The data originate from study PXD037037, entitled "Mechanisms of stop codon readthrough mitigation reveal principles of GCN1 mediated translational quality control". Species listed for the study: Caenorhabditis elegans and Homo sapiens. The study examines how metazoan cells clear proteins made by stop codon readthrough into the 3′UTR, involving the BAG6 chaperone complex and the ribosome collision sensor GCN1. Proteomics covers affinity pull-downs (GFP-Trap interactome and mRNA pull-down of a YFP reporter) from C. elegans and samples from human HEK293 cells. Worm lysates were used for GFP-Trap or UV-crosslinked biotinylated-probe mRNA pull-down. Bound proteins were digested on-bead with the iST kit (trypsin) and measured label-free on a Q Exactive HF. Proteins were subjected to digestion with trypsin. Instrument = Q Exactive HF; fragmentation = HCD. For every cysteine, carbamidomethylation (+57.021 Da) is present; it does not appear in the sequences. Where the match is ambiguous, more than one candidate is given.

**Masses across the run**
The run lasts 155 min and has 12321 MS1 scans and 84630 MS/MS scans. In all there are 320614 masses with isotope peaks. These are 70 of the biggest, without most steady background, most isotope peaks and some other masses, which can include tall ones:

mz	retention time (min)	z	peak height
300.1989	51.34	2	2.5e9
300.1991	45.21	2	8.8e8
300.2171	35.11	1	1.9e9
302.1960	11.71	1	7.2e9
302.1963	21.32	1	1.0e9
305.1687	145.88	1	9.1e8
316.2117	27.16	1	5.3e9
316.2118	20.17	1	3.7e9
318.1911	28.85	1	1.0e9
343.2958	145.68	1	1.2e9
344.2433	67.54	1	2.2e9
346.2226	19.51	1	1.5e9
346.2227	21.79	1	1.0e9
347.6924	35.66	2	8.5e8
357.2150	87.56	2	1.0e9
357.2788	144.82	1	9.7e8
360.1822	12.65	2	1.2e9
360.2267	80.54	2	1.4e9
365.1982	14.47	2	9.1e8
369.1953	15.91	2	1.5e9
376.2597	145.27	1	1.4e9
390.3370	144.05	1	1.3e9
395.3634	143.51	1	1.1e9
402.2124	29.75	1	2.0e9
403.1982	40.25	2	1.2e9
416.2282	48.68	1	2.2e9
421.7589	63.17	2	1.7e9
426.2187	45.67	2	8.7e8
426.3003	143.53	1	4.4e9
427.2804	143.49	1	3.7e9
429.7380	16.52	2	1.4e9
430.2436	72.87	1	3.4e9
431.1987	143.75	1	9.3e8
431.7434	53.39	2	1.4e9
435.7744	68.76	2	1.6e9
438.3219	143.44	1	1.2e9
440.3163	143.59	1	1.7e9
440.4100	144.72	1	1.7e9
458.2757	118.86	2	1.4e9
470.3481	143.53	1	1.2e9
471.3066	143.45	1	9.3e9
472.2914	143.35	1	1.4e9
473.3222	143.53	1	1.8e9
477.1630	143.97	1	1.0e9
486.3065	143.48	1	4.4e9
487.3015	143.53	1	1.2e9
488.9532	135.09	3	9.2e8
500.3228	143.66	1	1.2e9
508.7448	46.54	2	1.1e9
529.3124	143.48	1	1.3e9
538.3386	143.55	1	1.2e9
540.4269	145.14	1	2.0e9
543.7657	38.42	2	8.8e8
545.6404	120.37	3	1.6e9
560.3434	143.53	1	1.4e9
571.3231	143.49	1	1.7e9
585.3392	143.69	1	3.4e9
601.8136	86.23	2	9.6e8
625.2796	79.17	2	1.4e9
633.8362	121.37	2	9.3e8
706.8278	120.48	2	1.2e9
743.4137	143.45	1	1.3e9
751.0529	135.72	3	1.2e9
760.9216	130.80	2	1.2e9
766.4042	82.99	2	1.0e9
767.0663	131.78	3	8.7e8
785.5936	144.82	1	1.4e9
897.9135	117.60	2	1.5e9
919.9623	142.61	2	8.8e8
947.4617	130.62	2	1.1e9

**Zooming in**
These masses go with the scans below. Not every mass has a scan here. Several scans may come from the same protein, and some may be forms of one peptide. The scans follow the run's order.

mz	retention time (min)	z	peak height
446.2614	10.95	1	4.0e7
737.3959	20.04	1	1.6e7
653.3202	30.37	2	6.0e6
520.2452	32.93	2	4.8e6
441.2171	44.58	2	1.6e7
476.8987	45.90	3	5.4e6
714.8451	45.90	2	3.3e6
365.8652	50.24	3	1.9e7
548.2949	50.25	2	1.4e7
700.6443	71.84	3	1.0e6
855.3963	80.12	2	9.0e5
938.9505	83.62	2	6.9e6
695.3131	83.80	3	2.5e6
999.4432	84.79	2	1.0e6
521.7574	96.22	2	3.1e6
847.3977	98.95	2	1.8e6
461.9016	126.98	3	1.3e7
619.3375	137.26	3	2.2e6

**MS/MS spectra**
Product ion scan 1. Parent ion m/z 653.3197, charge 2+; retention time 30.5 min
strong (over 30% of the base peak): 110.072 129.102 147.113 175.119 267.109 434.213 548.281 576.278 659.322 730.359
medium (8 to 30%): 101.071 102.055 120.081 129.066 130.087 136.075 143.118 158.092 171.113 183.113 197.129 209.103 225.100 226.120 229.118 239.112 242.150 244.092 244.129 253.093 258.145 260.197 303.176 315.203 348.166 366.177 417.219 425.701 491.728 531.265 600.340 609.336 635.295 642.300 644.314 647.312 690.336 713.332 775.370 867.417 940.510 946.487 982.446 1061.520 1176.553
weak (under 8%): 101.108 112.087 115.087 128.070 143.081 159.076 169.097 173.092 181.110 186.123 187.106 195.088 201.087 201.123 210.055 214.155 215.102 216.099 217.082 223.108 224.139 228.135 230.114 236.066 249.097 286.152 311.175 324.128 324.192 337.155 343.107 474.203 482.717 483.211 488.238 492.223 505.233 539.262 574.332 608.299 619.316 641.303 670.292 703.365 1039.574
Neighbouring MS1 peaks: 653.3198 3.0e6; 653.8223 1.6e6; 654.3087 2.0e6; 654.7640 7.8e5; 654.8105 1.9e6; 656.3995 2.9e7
Annotation: y(1) (175.12); y(2) (303.18); y(3) (417.22); y(4) (531.27); y(5) (659.32); y(6) (730.36); y(7) (867.42); y(7) 2+ (434.21); y(8) (982.45); y(8) 2+ (491.73); b(3) (324.19); b(5) (576.28); b(6) (647.31); b(7) (775.37); y(1)-NH3 (158.09); y(2)-NH3 (286.15); y(5)-NH3 (642.30); y(6)-NH3 (713.33); y(7)-NH3 2+ (425.70); y(8)-H2O 2+ (482.72); y(8)-NH3 2+ (483.21); y(9)-H2O 2+ (539.26); a(2) (183.11); a(5) (548.28); a(6) (619.32); prec-H2O 2+ (644.31); int. HA-CO (181.11); int. ID-CO (201.12); int. HA (209.10); int. DH-CO (225.10); int. ID (229.12); int. DH (253.09); int. DHA (324.13); int. IDH (366.18); immonium Q (101.07); immonium H (110.07); immonium R-NH3 (112.09)
First choice: (-17.03)-QVIDHAQNNQR (very high, 99%)

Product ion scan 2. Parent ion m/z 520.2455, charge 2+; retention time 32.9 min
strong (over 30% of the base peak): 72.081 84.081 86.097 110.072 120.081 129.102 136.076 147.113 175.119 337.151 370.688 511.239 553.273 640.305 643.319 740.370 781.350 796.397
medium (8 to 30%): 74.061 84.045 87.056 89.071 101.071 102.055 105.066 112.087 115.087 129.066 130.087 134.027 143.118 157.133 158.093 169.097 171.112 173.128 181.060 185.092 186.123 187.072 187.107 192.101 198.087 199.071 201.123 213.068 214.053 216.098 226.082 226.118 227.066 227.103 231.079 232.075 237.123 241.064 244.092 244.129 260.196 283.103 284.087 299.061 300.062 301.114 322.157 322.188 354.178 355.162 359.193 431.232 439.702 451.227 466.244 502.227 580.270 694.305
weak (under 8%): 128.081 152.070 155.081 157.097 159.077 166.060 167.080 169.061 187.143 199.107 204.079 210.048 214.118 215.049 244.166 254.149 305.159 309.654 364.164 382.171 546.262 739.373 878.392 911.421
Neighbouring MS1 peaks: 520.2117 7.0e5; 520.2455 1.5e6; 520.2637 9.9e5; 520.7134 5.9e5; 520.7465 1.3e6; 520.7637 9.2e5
Annotation: y(1) (175.12); y(2) (322.19); y(4) (466.24); y(5) (553.27); y(6) (640.31); y(7) (739.37); y(8) (796.40); y(9) (911.42); b(2) (244.09); b(3) (301.11); y(1)-NH3 (158.09); y(2)-NH3 (305.16); b(2)-H2O (226.08); b(2)-NH3 (227.07); b(3)-H2O (283.10); b(3)-NH3 (284.09); b(4)-H2O (382.17); a(1) (101.07); a(2) (216.10); prec-H2O 2+ (511.24); int. GVS-H2O (226.12); int. GVS (244.13); immonium V (72.08); immonium Q-NH3 (84.05); immonium R-NH3 (112.09); immonium F (120.08)
First choice: QN(+0.98)GVSSGSFR (very high, 99%)

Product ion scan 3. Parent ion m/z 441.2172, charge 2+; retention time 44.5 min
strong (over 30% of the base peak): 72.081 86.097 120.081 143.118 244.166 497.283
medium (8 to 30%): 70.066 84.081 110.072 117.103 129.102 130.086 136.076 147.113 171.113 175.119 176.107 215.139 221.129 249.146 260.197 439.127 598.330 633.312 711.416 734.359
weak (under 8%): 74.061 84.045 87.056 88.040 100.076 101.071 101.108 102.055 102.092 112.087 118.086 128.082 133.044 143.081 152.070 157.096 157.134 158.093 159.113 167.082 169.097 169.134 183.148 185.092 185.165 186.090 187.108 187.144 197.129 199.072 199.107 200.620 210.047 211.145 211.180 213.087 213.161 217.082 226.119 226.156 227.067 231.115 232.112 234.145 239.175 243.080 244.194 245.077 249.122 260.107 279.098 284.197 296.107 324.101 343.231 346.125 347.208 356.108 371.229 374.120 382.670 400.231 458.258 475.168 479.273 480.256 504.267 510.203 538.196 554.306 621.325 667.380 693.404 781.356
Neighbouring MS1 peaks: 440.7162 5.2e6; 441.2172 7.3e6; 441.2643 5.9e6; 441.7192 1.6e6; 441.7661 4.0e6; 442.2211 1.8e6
Annotation: y(1) (147.11); y(2) (260.20); y(4) (504.27); y(5) (633.31); y(6) (734.36); b(2) (249.12); y(1)-H2O (129.10); y(1)-NH3 (130.09); y(3)-H2O (371.23); b(2)-H2O (231.12); a(2) (221.13); int. TED (346.13); int. EDE-H2O (356.11); int. EDE (374.12); int. TEDE (475.17); immonium T (74.06); immonium E-H2O (84.05); immonium K-NH3 (84.08); immonium L/I (86.10); immonium D (88.04); immonium K (101.11); immonium E (102.06); immonium F (120.08)
First choice: FTEDELK (moderate, 70%) / VCYDVPK isolated at M+1 (very low, 5%) / other (very low, 25%)
Another sequence also explains some of the peaks.

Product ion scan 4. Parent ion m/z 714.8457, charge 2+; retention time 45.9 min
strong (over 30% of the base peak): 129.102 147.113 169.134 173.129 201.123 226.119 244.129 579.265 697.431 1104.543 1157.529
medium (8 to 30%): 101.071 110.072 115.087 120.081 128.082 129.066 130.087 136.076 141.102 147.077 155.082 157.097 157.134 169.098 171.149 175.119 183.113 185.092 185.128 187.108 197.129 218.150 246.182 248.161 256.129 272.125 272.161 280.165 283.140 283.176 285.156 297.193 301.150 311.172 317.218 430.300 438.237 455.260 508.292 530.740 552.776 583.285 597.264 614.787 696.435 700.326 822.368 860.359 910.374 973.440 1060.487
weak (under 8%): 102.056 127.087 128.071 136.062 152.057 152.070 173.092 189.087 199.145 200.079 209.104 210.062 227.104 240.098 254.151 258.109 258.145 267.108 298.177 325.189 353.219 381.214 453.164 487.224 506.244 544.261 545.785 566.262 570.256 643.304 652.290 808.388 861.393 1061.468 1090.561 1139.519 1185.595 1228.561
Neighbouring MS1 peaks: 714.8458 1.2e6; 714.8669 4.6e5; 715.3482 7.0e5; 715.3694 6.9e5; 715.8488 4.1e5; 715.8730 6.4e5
Annotation: y(1) (147.11); y(2) (248.16); y(4) (506.24); y(5) (643.30); y(6) (700.33); y(7) (860.36); y(8) (973.44); y(8) 2+ (487.22); y(9) 2+ (530.74); y(10) (1157.53); y(10) 2+ (579.27); y(11) (1228.56); y(11) 2+ (614.79); b(2) (201.12); b(3) (272.16); y(1)-H2O (129.10); y(1)-NH3 (130.09); y(10)-H2O (1139.52); y(10)-H2O 2+ (570.26); b(2)-H2O (183.11); b(3)-H2O (254.15); b(5)-H2O (438.24); a(2) (173.13); int. APS (256.13); int. PSI-H2O (280.17); int. PSI (298.18); int. PSICGH (652.29); immonium E (102.06); immonium H (110.07)
First choice: SLAPSICGHEETK (very high, 99%)

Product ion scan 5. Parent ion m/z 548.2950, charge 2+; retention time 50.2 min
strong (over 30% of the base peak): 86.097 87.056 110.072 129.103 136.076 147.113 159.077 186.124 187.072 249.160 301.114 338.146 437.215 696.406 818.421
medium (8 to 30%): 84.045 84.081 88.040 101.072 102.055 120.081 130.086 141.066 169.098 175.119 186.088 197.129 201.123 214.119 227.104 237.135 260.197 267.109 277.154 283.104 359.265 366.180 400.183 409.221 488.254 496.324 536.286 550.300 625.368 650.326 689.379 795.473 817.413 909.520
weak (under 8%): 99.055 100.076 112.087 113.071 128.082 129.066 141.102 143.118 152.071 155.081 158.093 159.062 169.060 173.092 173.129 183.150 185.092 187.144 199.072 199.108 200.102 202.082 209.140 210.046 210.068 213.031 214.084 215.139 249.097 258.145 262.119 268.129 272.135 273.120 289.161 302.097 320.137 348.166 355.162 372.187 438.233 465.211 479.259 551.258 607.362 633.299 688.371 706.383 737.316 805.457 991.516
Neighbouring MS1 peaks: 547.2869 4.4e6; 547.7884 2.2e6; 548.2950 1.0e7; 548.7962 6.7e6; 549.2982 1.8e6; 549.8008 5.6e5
Annotation: y(1) (147.11); y(2) (260.20); y(3) (359.27); y(4) (496.32); y(5) (625.37); y(6) (696.41); y(7) (795.47); y(8) (909.52); b(2) (187.07); b(3) (301.11); b(4) (400.18); b(7) (737.32); y(1)-H2O (129.10); y(1)-NH3 (130.09); y(5)-H2O (607.36); b(2)-H2O (169.06); b(3)-H2O (283.10); a(1) (88.04); a(2) (159.08); a(3) (273.12); a(4) (372.19); int. AN-CO (158.09); int. AN (186.09); int. NV-CO (186.12); int. HV-CO (209.14); int. NV (214.12); int. HV (237.14); int. EH-H2O (249.10); int. EH (267.11); int. AEH-H2O (320.14); int. AEH (338.15); int. EHV-H2O (348.17); int. EHV (366.18); int. VAEH (437.22); int. EHVL (479.26); immonium E-H2O (84.05); immonium K-NH3 (84.08); immonium L/I (86.10); immonium N (87.06); immonium E (102.06); immonium H (110.07)
First choice: DANVAEHVLK (very high, 99%)

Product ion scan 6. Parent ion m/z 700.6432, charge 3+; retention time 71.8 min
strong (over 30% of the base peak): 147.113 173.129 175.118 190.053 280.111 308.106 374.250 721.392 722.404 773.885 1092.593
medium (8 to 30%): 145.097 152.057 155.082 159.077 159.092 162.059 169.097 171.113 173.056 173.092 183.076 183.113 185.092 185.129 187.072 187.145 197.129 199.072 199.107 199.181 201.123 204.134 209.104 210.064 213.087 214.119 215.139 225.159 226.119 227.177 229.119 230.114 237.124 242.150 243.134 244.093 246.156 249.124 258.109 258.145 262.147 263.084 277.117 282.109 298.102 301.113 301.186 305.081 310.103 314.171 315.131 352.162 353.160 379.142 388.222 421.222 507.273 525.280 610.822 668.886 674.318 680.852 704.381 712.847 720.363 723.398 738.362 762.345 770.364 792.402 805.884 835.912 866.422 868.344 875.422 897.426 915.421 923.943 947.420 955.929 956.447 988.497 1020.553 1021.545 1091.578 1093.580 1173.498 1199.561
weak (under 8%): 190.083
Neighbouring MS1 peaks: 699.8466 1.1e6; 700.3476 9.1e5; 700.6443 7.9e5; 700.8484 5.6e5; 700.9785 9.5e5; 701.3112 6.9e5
Annotation: y(1) (147.11); y(3) (374.25); y(10) 2+ (610.82); y(12) 2+ (712.85); y(13) 2+ (770.36); y(14) 2+ (805.88); y(17) 2+ (955.93); b(1) (190.05); b(2) (305.08); y(12)-CH4SO 2+ (680.85); y(13)-CH4SO 2+ (738.36); y(14)-CH4SO 2+ (773.89); y(17)-CH4SO 2+ (923.94); y(17)-NH3 2+ (947.42); b(3)-CH4SO (298.10); a(1) (162.06)
First choice: (+42.01)-M(+15.99)DGQADGM(+15.99)FIDRAEDARK (high, 90%)

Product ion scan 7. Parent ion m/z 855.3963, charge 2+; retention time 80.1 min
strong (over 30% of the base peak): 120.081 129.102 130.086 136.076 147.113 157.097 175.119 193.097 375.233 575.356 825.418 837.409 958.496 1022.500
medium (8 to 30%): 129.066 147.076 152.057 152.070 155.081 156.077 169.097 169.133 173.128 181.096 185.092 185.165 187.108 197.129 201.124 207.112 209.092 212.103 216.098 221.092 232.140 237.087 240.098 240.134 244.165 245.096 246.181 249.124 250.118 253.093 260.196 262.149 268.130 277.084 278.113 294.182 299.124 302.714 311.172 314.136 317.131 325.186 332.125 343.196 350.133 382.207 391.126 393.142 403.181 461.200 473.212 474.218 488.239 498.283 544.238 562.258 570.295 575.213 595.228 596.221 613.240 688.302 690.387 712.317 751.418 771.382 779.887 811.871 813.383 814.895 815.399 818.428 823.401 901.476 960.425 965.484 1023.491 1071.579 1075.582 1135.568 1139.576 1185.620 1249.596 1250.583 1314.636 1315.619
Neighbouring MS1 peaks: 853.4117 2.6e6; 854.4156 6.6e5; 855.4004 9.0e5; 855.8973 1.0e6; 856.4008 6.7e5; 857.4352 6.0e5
Annotation: y(1) (175.12); y(2) (262.15); y(3) (375.23); y(5) (575.36); y(6) (690.39); y(7) (818.43); y(8) (965.48); y(9) (1022.50); y(10) (1135.57); y(11) (1249.60); y(14) 2+ (811.87); b(2) (185.09); b(3) (332.13); b(5) (575.21); b(6) (688.30); y(8)-CH4SO (901.48); y(9)-CH4SO (958.50); y(10)-CH4SO (1071.58); y(11)-CH4SO (1185.62); b(3)-CH4SO (268.13); a(2) (157.10)
First choice: SPM(+15.99)ENIGM(+15.99)QDSLLSR (very high, 99%)

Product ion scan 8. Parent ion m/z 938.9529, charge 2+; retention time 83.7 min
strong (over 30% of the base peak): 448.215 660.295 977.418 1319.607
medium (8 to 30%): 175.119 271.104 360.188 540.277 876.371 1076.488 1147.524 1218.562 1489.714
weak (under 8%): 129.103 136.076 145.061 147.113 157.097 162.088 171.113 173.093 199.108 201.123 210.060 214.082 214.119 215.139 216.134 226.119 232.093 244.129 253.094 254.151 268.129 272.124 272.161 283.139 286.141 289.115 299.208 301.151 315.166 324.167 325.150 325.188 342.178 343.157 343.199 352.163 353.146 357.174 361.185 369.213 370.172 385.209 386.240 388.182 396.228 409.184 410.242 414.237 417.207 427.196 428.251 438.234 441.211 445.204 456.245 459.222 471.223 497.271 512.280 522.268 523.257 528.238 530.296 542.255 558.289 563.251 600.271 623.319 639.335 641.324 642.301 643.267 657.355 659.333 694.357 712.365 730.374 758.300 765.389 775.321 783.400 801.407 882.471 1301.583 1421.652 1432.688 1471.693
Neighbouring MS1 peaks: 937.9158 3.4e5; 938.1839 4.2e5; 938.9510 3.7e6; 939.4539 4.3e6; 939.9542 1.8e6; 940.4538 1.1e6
Annotation: y(1) (175.12); y(3) (361.19); y(4) (448.22); y(6) (660.30); y(7) (775.32); y(8) (876.37); y(9) (977.42); y(10) (1076.49); y(11) (1147.52); y(12) (1218.56); y(13) (1319.61); y(14) (1432.69); y(15) (1489.71); b(2) (145.06); b(3) (232.09); b(4) (289.12); b(5) (388.18); b(6) (445.20); b(7) (558.29); b(8) (659.33); b(9) (730.37); b(10) (801.41); y(6)-NH3 (643.27); y(7)-NH3 (758.30); y(15)-H2O (1471.69); b(3)-H2O (214.08); b(4)-H2O (271.10); b(5)-H2O (370.17); b(6)-H2O (427.20); b(7)-H2O (540.28); b(8)-H2O (641.32); b(9)-H2O (712.37); b(10)-H2O (783.40); b(11)-H2O (882.47); a(5) (360.19); a(6) (417.21); a(7) (530.30); int. GV-CO (129.10); int. GV (157.10); int. GL (171.11); int. TA (173.09); int. VT (201.12); int. GVG (214.12); int. LT (215.14); int. SGV-H2O (226.12); int. SGV (244.13); int. GLT-H2O (254.15); int. GLT (272.16); int. SGVG (301.15); int. GLTA (343.20)
First choice: GSSGVGLTAAVTTDPDSGER (very high, 99%)

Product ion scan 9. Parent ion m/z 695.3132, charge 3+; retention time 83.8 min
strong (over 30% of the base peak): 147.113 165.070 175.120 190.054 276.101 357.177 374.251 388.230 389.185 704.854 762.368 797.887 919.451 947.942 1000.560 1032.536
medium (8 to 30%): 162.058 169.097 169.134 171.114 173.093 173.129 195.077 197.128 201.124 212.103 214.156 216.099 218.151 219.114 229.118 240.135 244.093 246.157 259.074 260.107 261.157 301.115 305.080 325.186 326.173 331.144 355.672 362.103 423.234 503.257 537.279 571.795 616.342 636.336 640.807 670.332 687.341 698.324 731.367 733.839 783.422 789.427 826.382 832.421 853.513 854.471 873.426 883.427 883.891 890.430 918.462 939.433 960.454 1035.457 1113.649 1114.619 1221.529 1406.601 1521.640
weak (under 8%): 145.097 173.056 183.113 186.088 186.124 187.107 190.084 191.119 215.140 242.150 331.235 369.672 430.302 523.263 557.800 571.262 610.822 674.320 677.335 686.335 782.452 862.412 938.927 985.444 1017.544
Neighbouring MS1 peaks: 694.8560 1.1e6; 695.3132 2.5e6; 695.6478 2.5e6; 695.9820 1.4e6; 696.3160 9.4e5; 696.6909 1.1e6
Compared with scan 6, this peptide measures about 15.99 Da lighter. Shared peaks include scan 6's b(1), b(2), y(1), y(3) and y(10) 2+. Shifted by that mass, divided by the ion's charge: that scan's y(12) 2+ to 704.85, y(13) 2+ to 762.37, y(14) 2+ to 797.89, y(17) 2+ to 947.94.
Annotation: y(1) (147.11); y(3) (374.25); y(7) 2+ (423.23); y(10) 2+ (610.82); y(12) 2+ (704.85); y(13) 2+ (762.37); y(14) 2+ (797.89); y(16) 2+ (890.43); y(17) 2+ (947.94); b(1) (190.05); b(2) (305.08); b(3) (362.10); y(17)-H2O 2+ (938.93); y(17)-NH3 2+ (939.43); a(1) (162.06); int. ADG (244.09); int. DGQ (301.12)
First choice: (+42.01)-M(+15.99)DGQADGMFIDRAEDARK (very high, 99%)

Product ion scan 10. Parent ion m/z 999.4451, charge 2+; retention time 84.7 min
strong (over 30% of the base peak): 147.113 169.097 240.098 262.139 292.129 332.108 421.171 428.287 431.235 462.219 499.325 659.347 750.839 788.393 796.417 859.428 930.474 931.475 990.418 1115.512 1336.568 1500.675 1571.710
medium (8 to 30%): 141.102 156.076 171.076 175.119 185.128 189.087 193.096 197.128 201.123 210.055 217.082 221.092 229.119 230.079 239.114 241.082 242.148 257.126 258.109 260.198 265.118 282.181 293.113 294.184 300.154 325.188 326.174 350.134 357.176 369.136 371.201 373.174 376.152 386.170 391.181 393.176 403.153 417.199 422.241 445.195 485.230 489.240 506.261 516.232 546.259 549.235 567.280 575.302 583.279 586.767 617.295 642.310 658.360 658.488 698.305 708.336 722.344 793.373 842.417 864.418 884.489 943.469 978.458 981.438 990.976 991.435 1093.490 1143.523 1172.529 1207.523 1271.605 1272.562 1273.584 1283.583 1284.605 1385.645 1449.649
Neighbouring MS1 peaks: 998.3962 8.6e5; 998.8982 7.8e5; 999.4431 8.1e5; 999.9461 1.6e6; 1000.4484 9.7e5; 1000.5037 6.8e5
Annotation: y(1) (147.11); y(2) (262.14); y(3) (391.18); y(4) (462.22); y(5) (575.30); y(6) (722.34); y(7) (793.37); y(8) (864.42); y(9) (978.46); y(10) (1093.49); y(11) (1207.52); y(12) (1336.57); y(13) (1449.65); b(3) (292.13); b(4) (421.17); b(5) (549.24); y(3)-H2O (373.17); y(4)-NH3 (445.20); y(11)-CH4SO (1143.52); y(12)-CH4SO (1272.56); y(13)-CH4SO (1385.65); a(4) (393.18); int. NAA (257.13); int. GYE (350.13); int. LEN (357.18)
First choice: AGYEQLENDNAAM(+15.99)IAEDK (very high, 99%)

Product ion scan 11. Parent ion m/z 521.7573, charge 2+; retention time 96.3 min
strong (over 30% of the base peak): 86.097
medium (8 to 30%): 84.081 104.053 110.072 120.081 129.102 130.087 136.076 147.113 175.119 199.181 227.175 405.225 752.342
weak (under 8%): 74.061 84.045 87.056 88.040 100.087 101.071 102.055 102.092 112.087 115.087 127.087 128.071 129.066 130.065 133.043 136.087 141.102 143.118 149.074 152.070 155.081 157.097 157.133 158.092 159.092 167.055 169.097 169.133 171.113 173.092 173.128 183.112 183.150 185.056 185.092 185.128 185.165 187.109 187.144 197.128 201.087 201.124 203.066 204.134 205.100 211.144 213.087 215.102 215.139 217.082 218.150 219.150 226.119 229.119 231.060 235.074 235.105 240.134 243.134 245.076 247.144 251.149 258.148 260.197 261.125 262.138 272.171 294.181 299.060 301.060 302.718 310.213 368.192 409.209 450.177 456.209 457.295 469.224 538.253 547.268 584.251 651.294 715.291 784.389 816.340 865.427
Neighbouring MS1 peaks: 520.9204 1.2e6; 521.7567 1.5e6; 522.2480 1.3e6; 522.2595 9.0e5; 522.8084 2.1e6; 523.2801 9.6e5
Annotation: y(1) (175.12); y(3) (469.22); y(4) (584.25); y(5) (715.29); y(6) (816.34); b(2) (227.18); y(1)-NH3 (158.09); y(3)-CH4SO (405.23); y(5)-CH4SO (651.29); y(6)-CH4SO (752.34); y(7)-CH4SO (865.43); y(7)-H2O 2+ (456.21); b(3)-H2O (310.21); a(2) (199.18); immonium T (74.06); immonium L/I (86.10); immonium D (88.04); immonium M (104.05); immonium R-NH3 (112.09); immonium F (120.08)
First choice: ILTMDFM(+15.99)R (very high, 99%)

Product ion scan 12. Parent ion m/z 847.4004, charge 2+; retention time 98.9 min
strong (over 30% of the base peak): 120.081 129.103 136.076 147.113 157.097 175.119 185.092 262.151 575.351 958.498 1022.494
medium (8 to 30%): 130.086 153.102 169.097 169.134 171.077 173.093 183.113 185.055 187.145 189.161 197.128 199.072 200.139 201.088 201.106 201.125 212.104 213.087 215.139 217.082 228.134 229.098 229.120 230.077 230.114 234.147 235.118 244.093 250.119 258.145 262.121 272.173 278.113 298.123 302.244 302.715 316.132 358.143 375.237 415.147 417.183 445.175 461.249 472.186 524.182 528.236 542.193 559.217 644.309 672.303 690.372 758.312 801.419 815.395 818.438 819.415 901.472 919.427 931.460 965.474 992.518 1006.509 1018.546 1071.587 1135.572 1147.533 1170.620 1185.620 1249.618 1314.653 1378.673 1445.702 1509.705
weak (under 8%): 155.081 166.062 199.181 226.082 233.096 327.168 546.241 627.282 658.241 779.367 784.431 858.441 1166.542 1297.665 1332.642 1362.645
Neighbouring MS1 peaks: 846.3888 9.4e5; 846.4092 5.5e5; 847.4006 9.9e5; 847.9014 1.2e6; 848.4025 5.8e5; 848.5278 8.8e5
Compared with scan 7, this peptide measures about 15.99 Da lighter. The peaks in common include scan 7's y(3), y(5), y(6), y(7), y(8), y(9), y(10) and y(11). Shifted by that mass: scan 7's b(3) to 316.13, b(5) to 559.22, b(6) to 672.30.
Annotation: y(1) (175.12); y(2) (262.15); y(3) (375.24); y(5) (575.35); y(6) (690.37); y(7) (818.44); y(8) (965.47); y(9) (1022.49); y(10) (1135.57); y(11) (1249.62); y(12) (1378.67); y(13) (1509.71); b(2) (185.09); b(3) (316.13); b(4) (445.18); b(5) (559.22); b(6) (672.30); y(8)-CH4SO (901.47); y(9)-CH4SO (958.50); y(10)-CH4SO (1071.59); y(11)-CH4SO (1185.62); y(13)-CH4SO (1445.70); b(3)-H2O (298.12); b(5)-NH3 (542.19); a(2) (157.10); a(4) (417.18); a(6) (644.31); prec-CH4SO 2+ (815.40); int. PME (358.14); int. PMEN (472.19)
First choice: SPMENIGM(+15.99)QDSLLSR (very high, 99%)

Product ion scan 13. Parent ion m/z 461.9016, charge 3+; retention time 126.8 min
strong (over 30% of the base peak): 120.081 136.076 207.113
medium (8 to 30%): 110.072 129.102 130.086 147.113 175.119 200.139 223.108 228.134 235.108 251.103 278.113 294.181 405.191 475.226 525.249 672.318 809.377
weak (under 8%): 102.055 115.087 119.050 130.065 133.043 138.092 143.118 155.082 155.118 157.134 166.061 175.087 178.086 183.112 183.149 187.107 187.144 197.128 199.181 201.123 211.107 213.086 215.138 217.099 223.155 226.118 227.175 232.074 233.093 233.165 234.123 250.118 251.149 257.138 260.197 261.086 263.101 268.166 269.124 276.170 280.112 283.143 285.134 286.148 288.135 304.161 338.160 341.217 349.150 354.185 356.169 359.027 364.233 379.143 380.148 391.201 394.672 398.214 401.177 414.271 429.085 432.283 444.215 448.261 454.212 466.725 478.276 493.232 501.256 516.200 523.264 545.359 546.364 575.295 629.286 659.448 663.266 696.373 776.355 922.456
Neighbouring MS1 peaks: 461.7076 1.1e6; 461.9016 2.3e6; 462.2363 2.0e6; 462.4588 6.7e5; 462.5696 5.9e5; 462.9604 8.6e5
Annotation: y(1) (147.11); y(2) (294.18); y(3) (454.21); y(4) (525.25); y(5) (672.32); y(6) (809.38); y(6) 2+ (405.19); y(7) (922.46); y(9) 2+ (575.30); b(2) (235.11); b(3) (349.15); y(1)-H2O (129.10); y(1)-NH3 (130.09); y(2)-H2O (276.17); b(2)-H2O (217.10); a(2) (207.11); int. LL-CO (199.18); int. NL-CO (200.14); int. LH-CO (223.16); int. LL (227.18); int. NL (228.13); int. AC (232.07); int. YN-CO (250.12); int. LH (251.15); int. HF-CO (257.14); int. YN (278.11); int. HF (285.13); int. NLL (341.22); int. HFA (356.17); int. LLH (364.23); int. FAC (379.14); int. NLLH (478.28); int. HFAC (516.20); immonium H (110.07); immonium F (120.08); immonium C(cam) (133.04); immonium Y (136.08)
First choice: AYNLLHFACFK (very high, 99%)

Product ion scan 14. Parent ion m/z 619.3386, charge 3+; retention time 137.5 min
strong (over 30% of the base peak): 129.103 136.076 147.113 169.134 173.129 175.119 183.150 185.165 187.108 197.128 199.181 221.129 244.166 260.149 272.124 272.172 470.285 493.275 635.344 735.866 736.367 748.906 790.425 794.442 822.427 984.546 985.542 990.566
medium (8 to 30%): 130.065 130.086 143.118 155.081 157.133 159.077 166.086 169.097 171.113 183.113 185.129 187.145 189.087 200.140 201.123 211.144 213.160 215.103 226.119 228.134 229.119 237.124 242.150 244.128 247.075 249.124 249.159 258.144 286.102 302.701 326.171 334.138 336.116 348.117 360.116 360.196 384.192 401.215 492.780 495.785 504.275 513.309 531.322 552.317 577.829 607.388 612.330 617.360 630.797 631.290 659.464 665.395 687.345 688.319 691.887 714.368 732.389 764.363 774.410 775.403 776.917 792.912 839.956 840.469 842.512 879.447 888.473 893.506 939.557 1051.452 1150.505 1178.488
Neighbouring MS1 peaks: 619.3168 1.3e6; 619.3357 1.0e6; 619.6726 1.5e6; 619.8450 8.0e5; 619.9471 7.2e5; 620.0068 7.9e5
Annotation: y(1) (175.12); y(3) (401.22); y(8) 2+ (513.31); y(9) 2+ (577.83); y(10) 2+ (635.34); y(11) 2+ (691.89); y(12) 2+ (748.91); y(13) 2+ (822.43); b(2) (213.16); b(3) (360.20); b(13) 2+ (776.92); y(3)-NH3 (384.19); y(13)-CH4SO 2+ (790.43); a(2) (185.17)
First choice: LVM(+15.99)NLDEIREILPER (very high, 98%)

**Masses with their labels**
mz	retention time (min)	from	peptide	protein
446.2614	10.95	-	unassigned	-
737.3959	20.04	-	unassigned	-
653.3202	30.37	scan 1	(-17.03)-QVIDHAQNNQR	Proteobacterial sortase system OmpA family protein (Q966J4)
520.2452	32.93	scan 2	QN(+0.98)GVSSGSFR	mcm-3
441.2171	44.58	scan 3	FTEDELK (uncertain)	mcm-3, if the peptide is right
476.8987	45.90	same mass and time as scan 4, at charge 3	SLAPSICGHEETK	mcm-3
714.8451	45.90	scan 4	SLAPSICGHEETK	mcm-3
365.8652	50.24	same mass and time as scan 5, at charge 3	DANVAEHVLK	mcm-3
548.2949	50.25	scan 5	DANVAEHVLK	mcm-3
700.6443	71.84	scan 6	(+42.01)-M(+15.99)DGQADGM(+15.99)FIDRAEDARK	mcm-3
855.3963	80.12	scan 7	SPM(+15.99)ENIGM(+15.99)QDSLLSR	mcm-3
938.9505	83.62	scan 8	GSSGVGLTAAVTTDPDSGER	mcm-3
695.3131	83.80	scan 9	(+42.01)-M(+15.99)DGQADGMFIDRAEDARK	mcm-3
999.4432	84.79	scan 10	AGYEQLENDNAAM(+15.99)IAEDK	mcm-3
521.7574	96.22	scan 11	ILTMDFM(+15.99)R	mcm-3
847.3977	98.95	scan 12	SPMENIGM(+15.99)QDSLLSR	mcm-3
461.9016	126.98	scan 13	AYNLLHFACFK	mcm-3
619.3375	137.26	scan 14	LVM(+15.99)NLDEIREILPER	mcm-3

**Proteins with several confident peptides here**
- Scans 2, 4, 5, 6, 7, 8, 9, 10, 11, 12, 13 and 14: 10 peptides of DNA replication licensing factor MCM3 (mcm-3, Q9XVR7). These scans cover residues 1-18, 53-67, 253-262, 305-317, 375-394, 467-481, 497-506, 559-566, 642-652 and 791-808 of its 812 residues. Scan 3 may belong here too.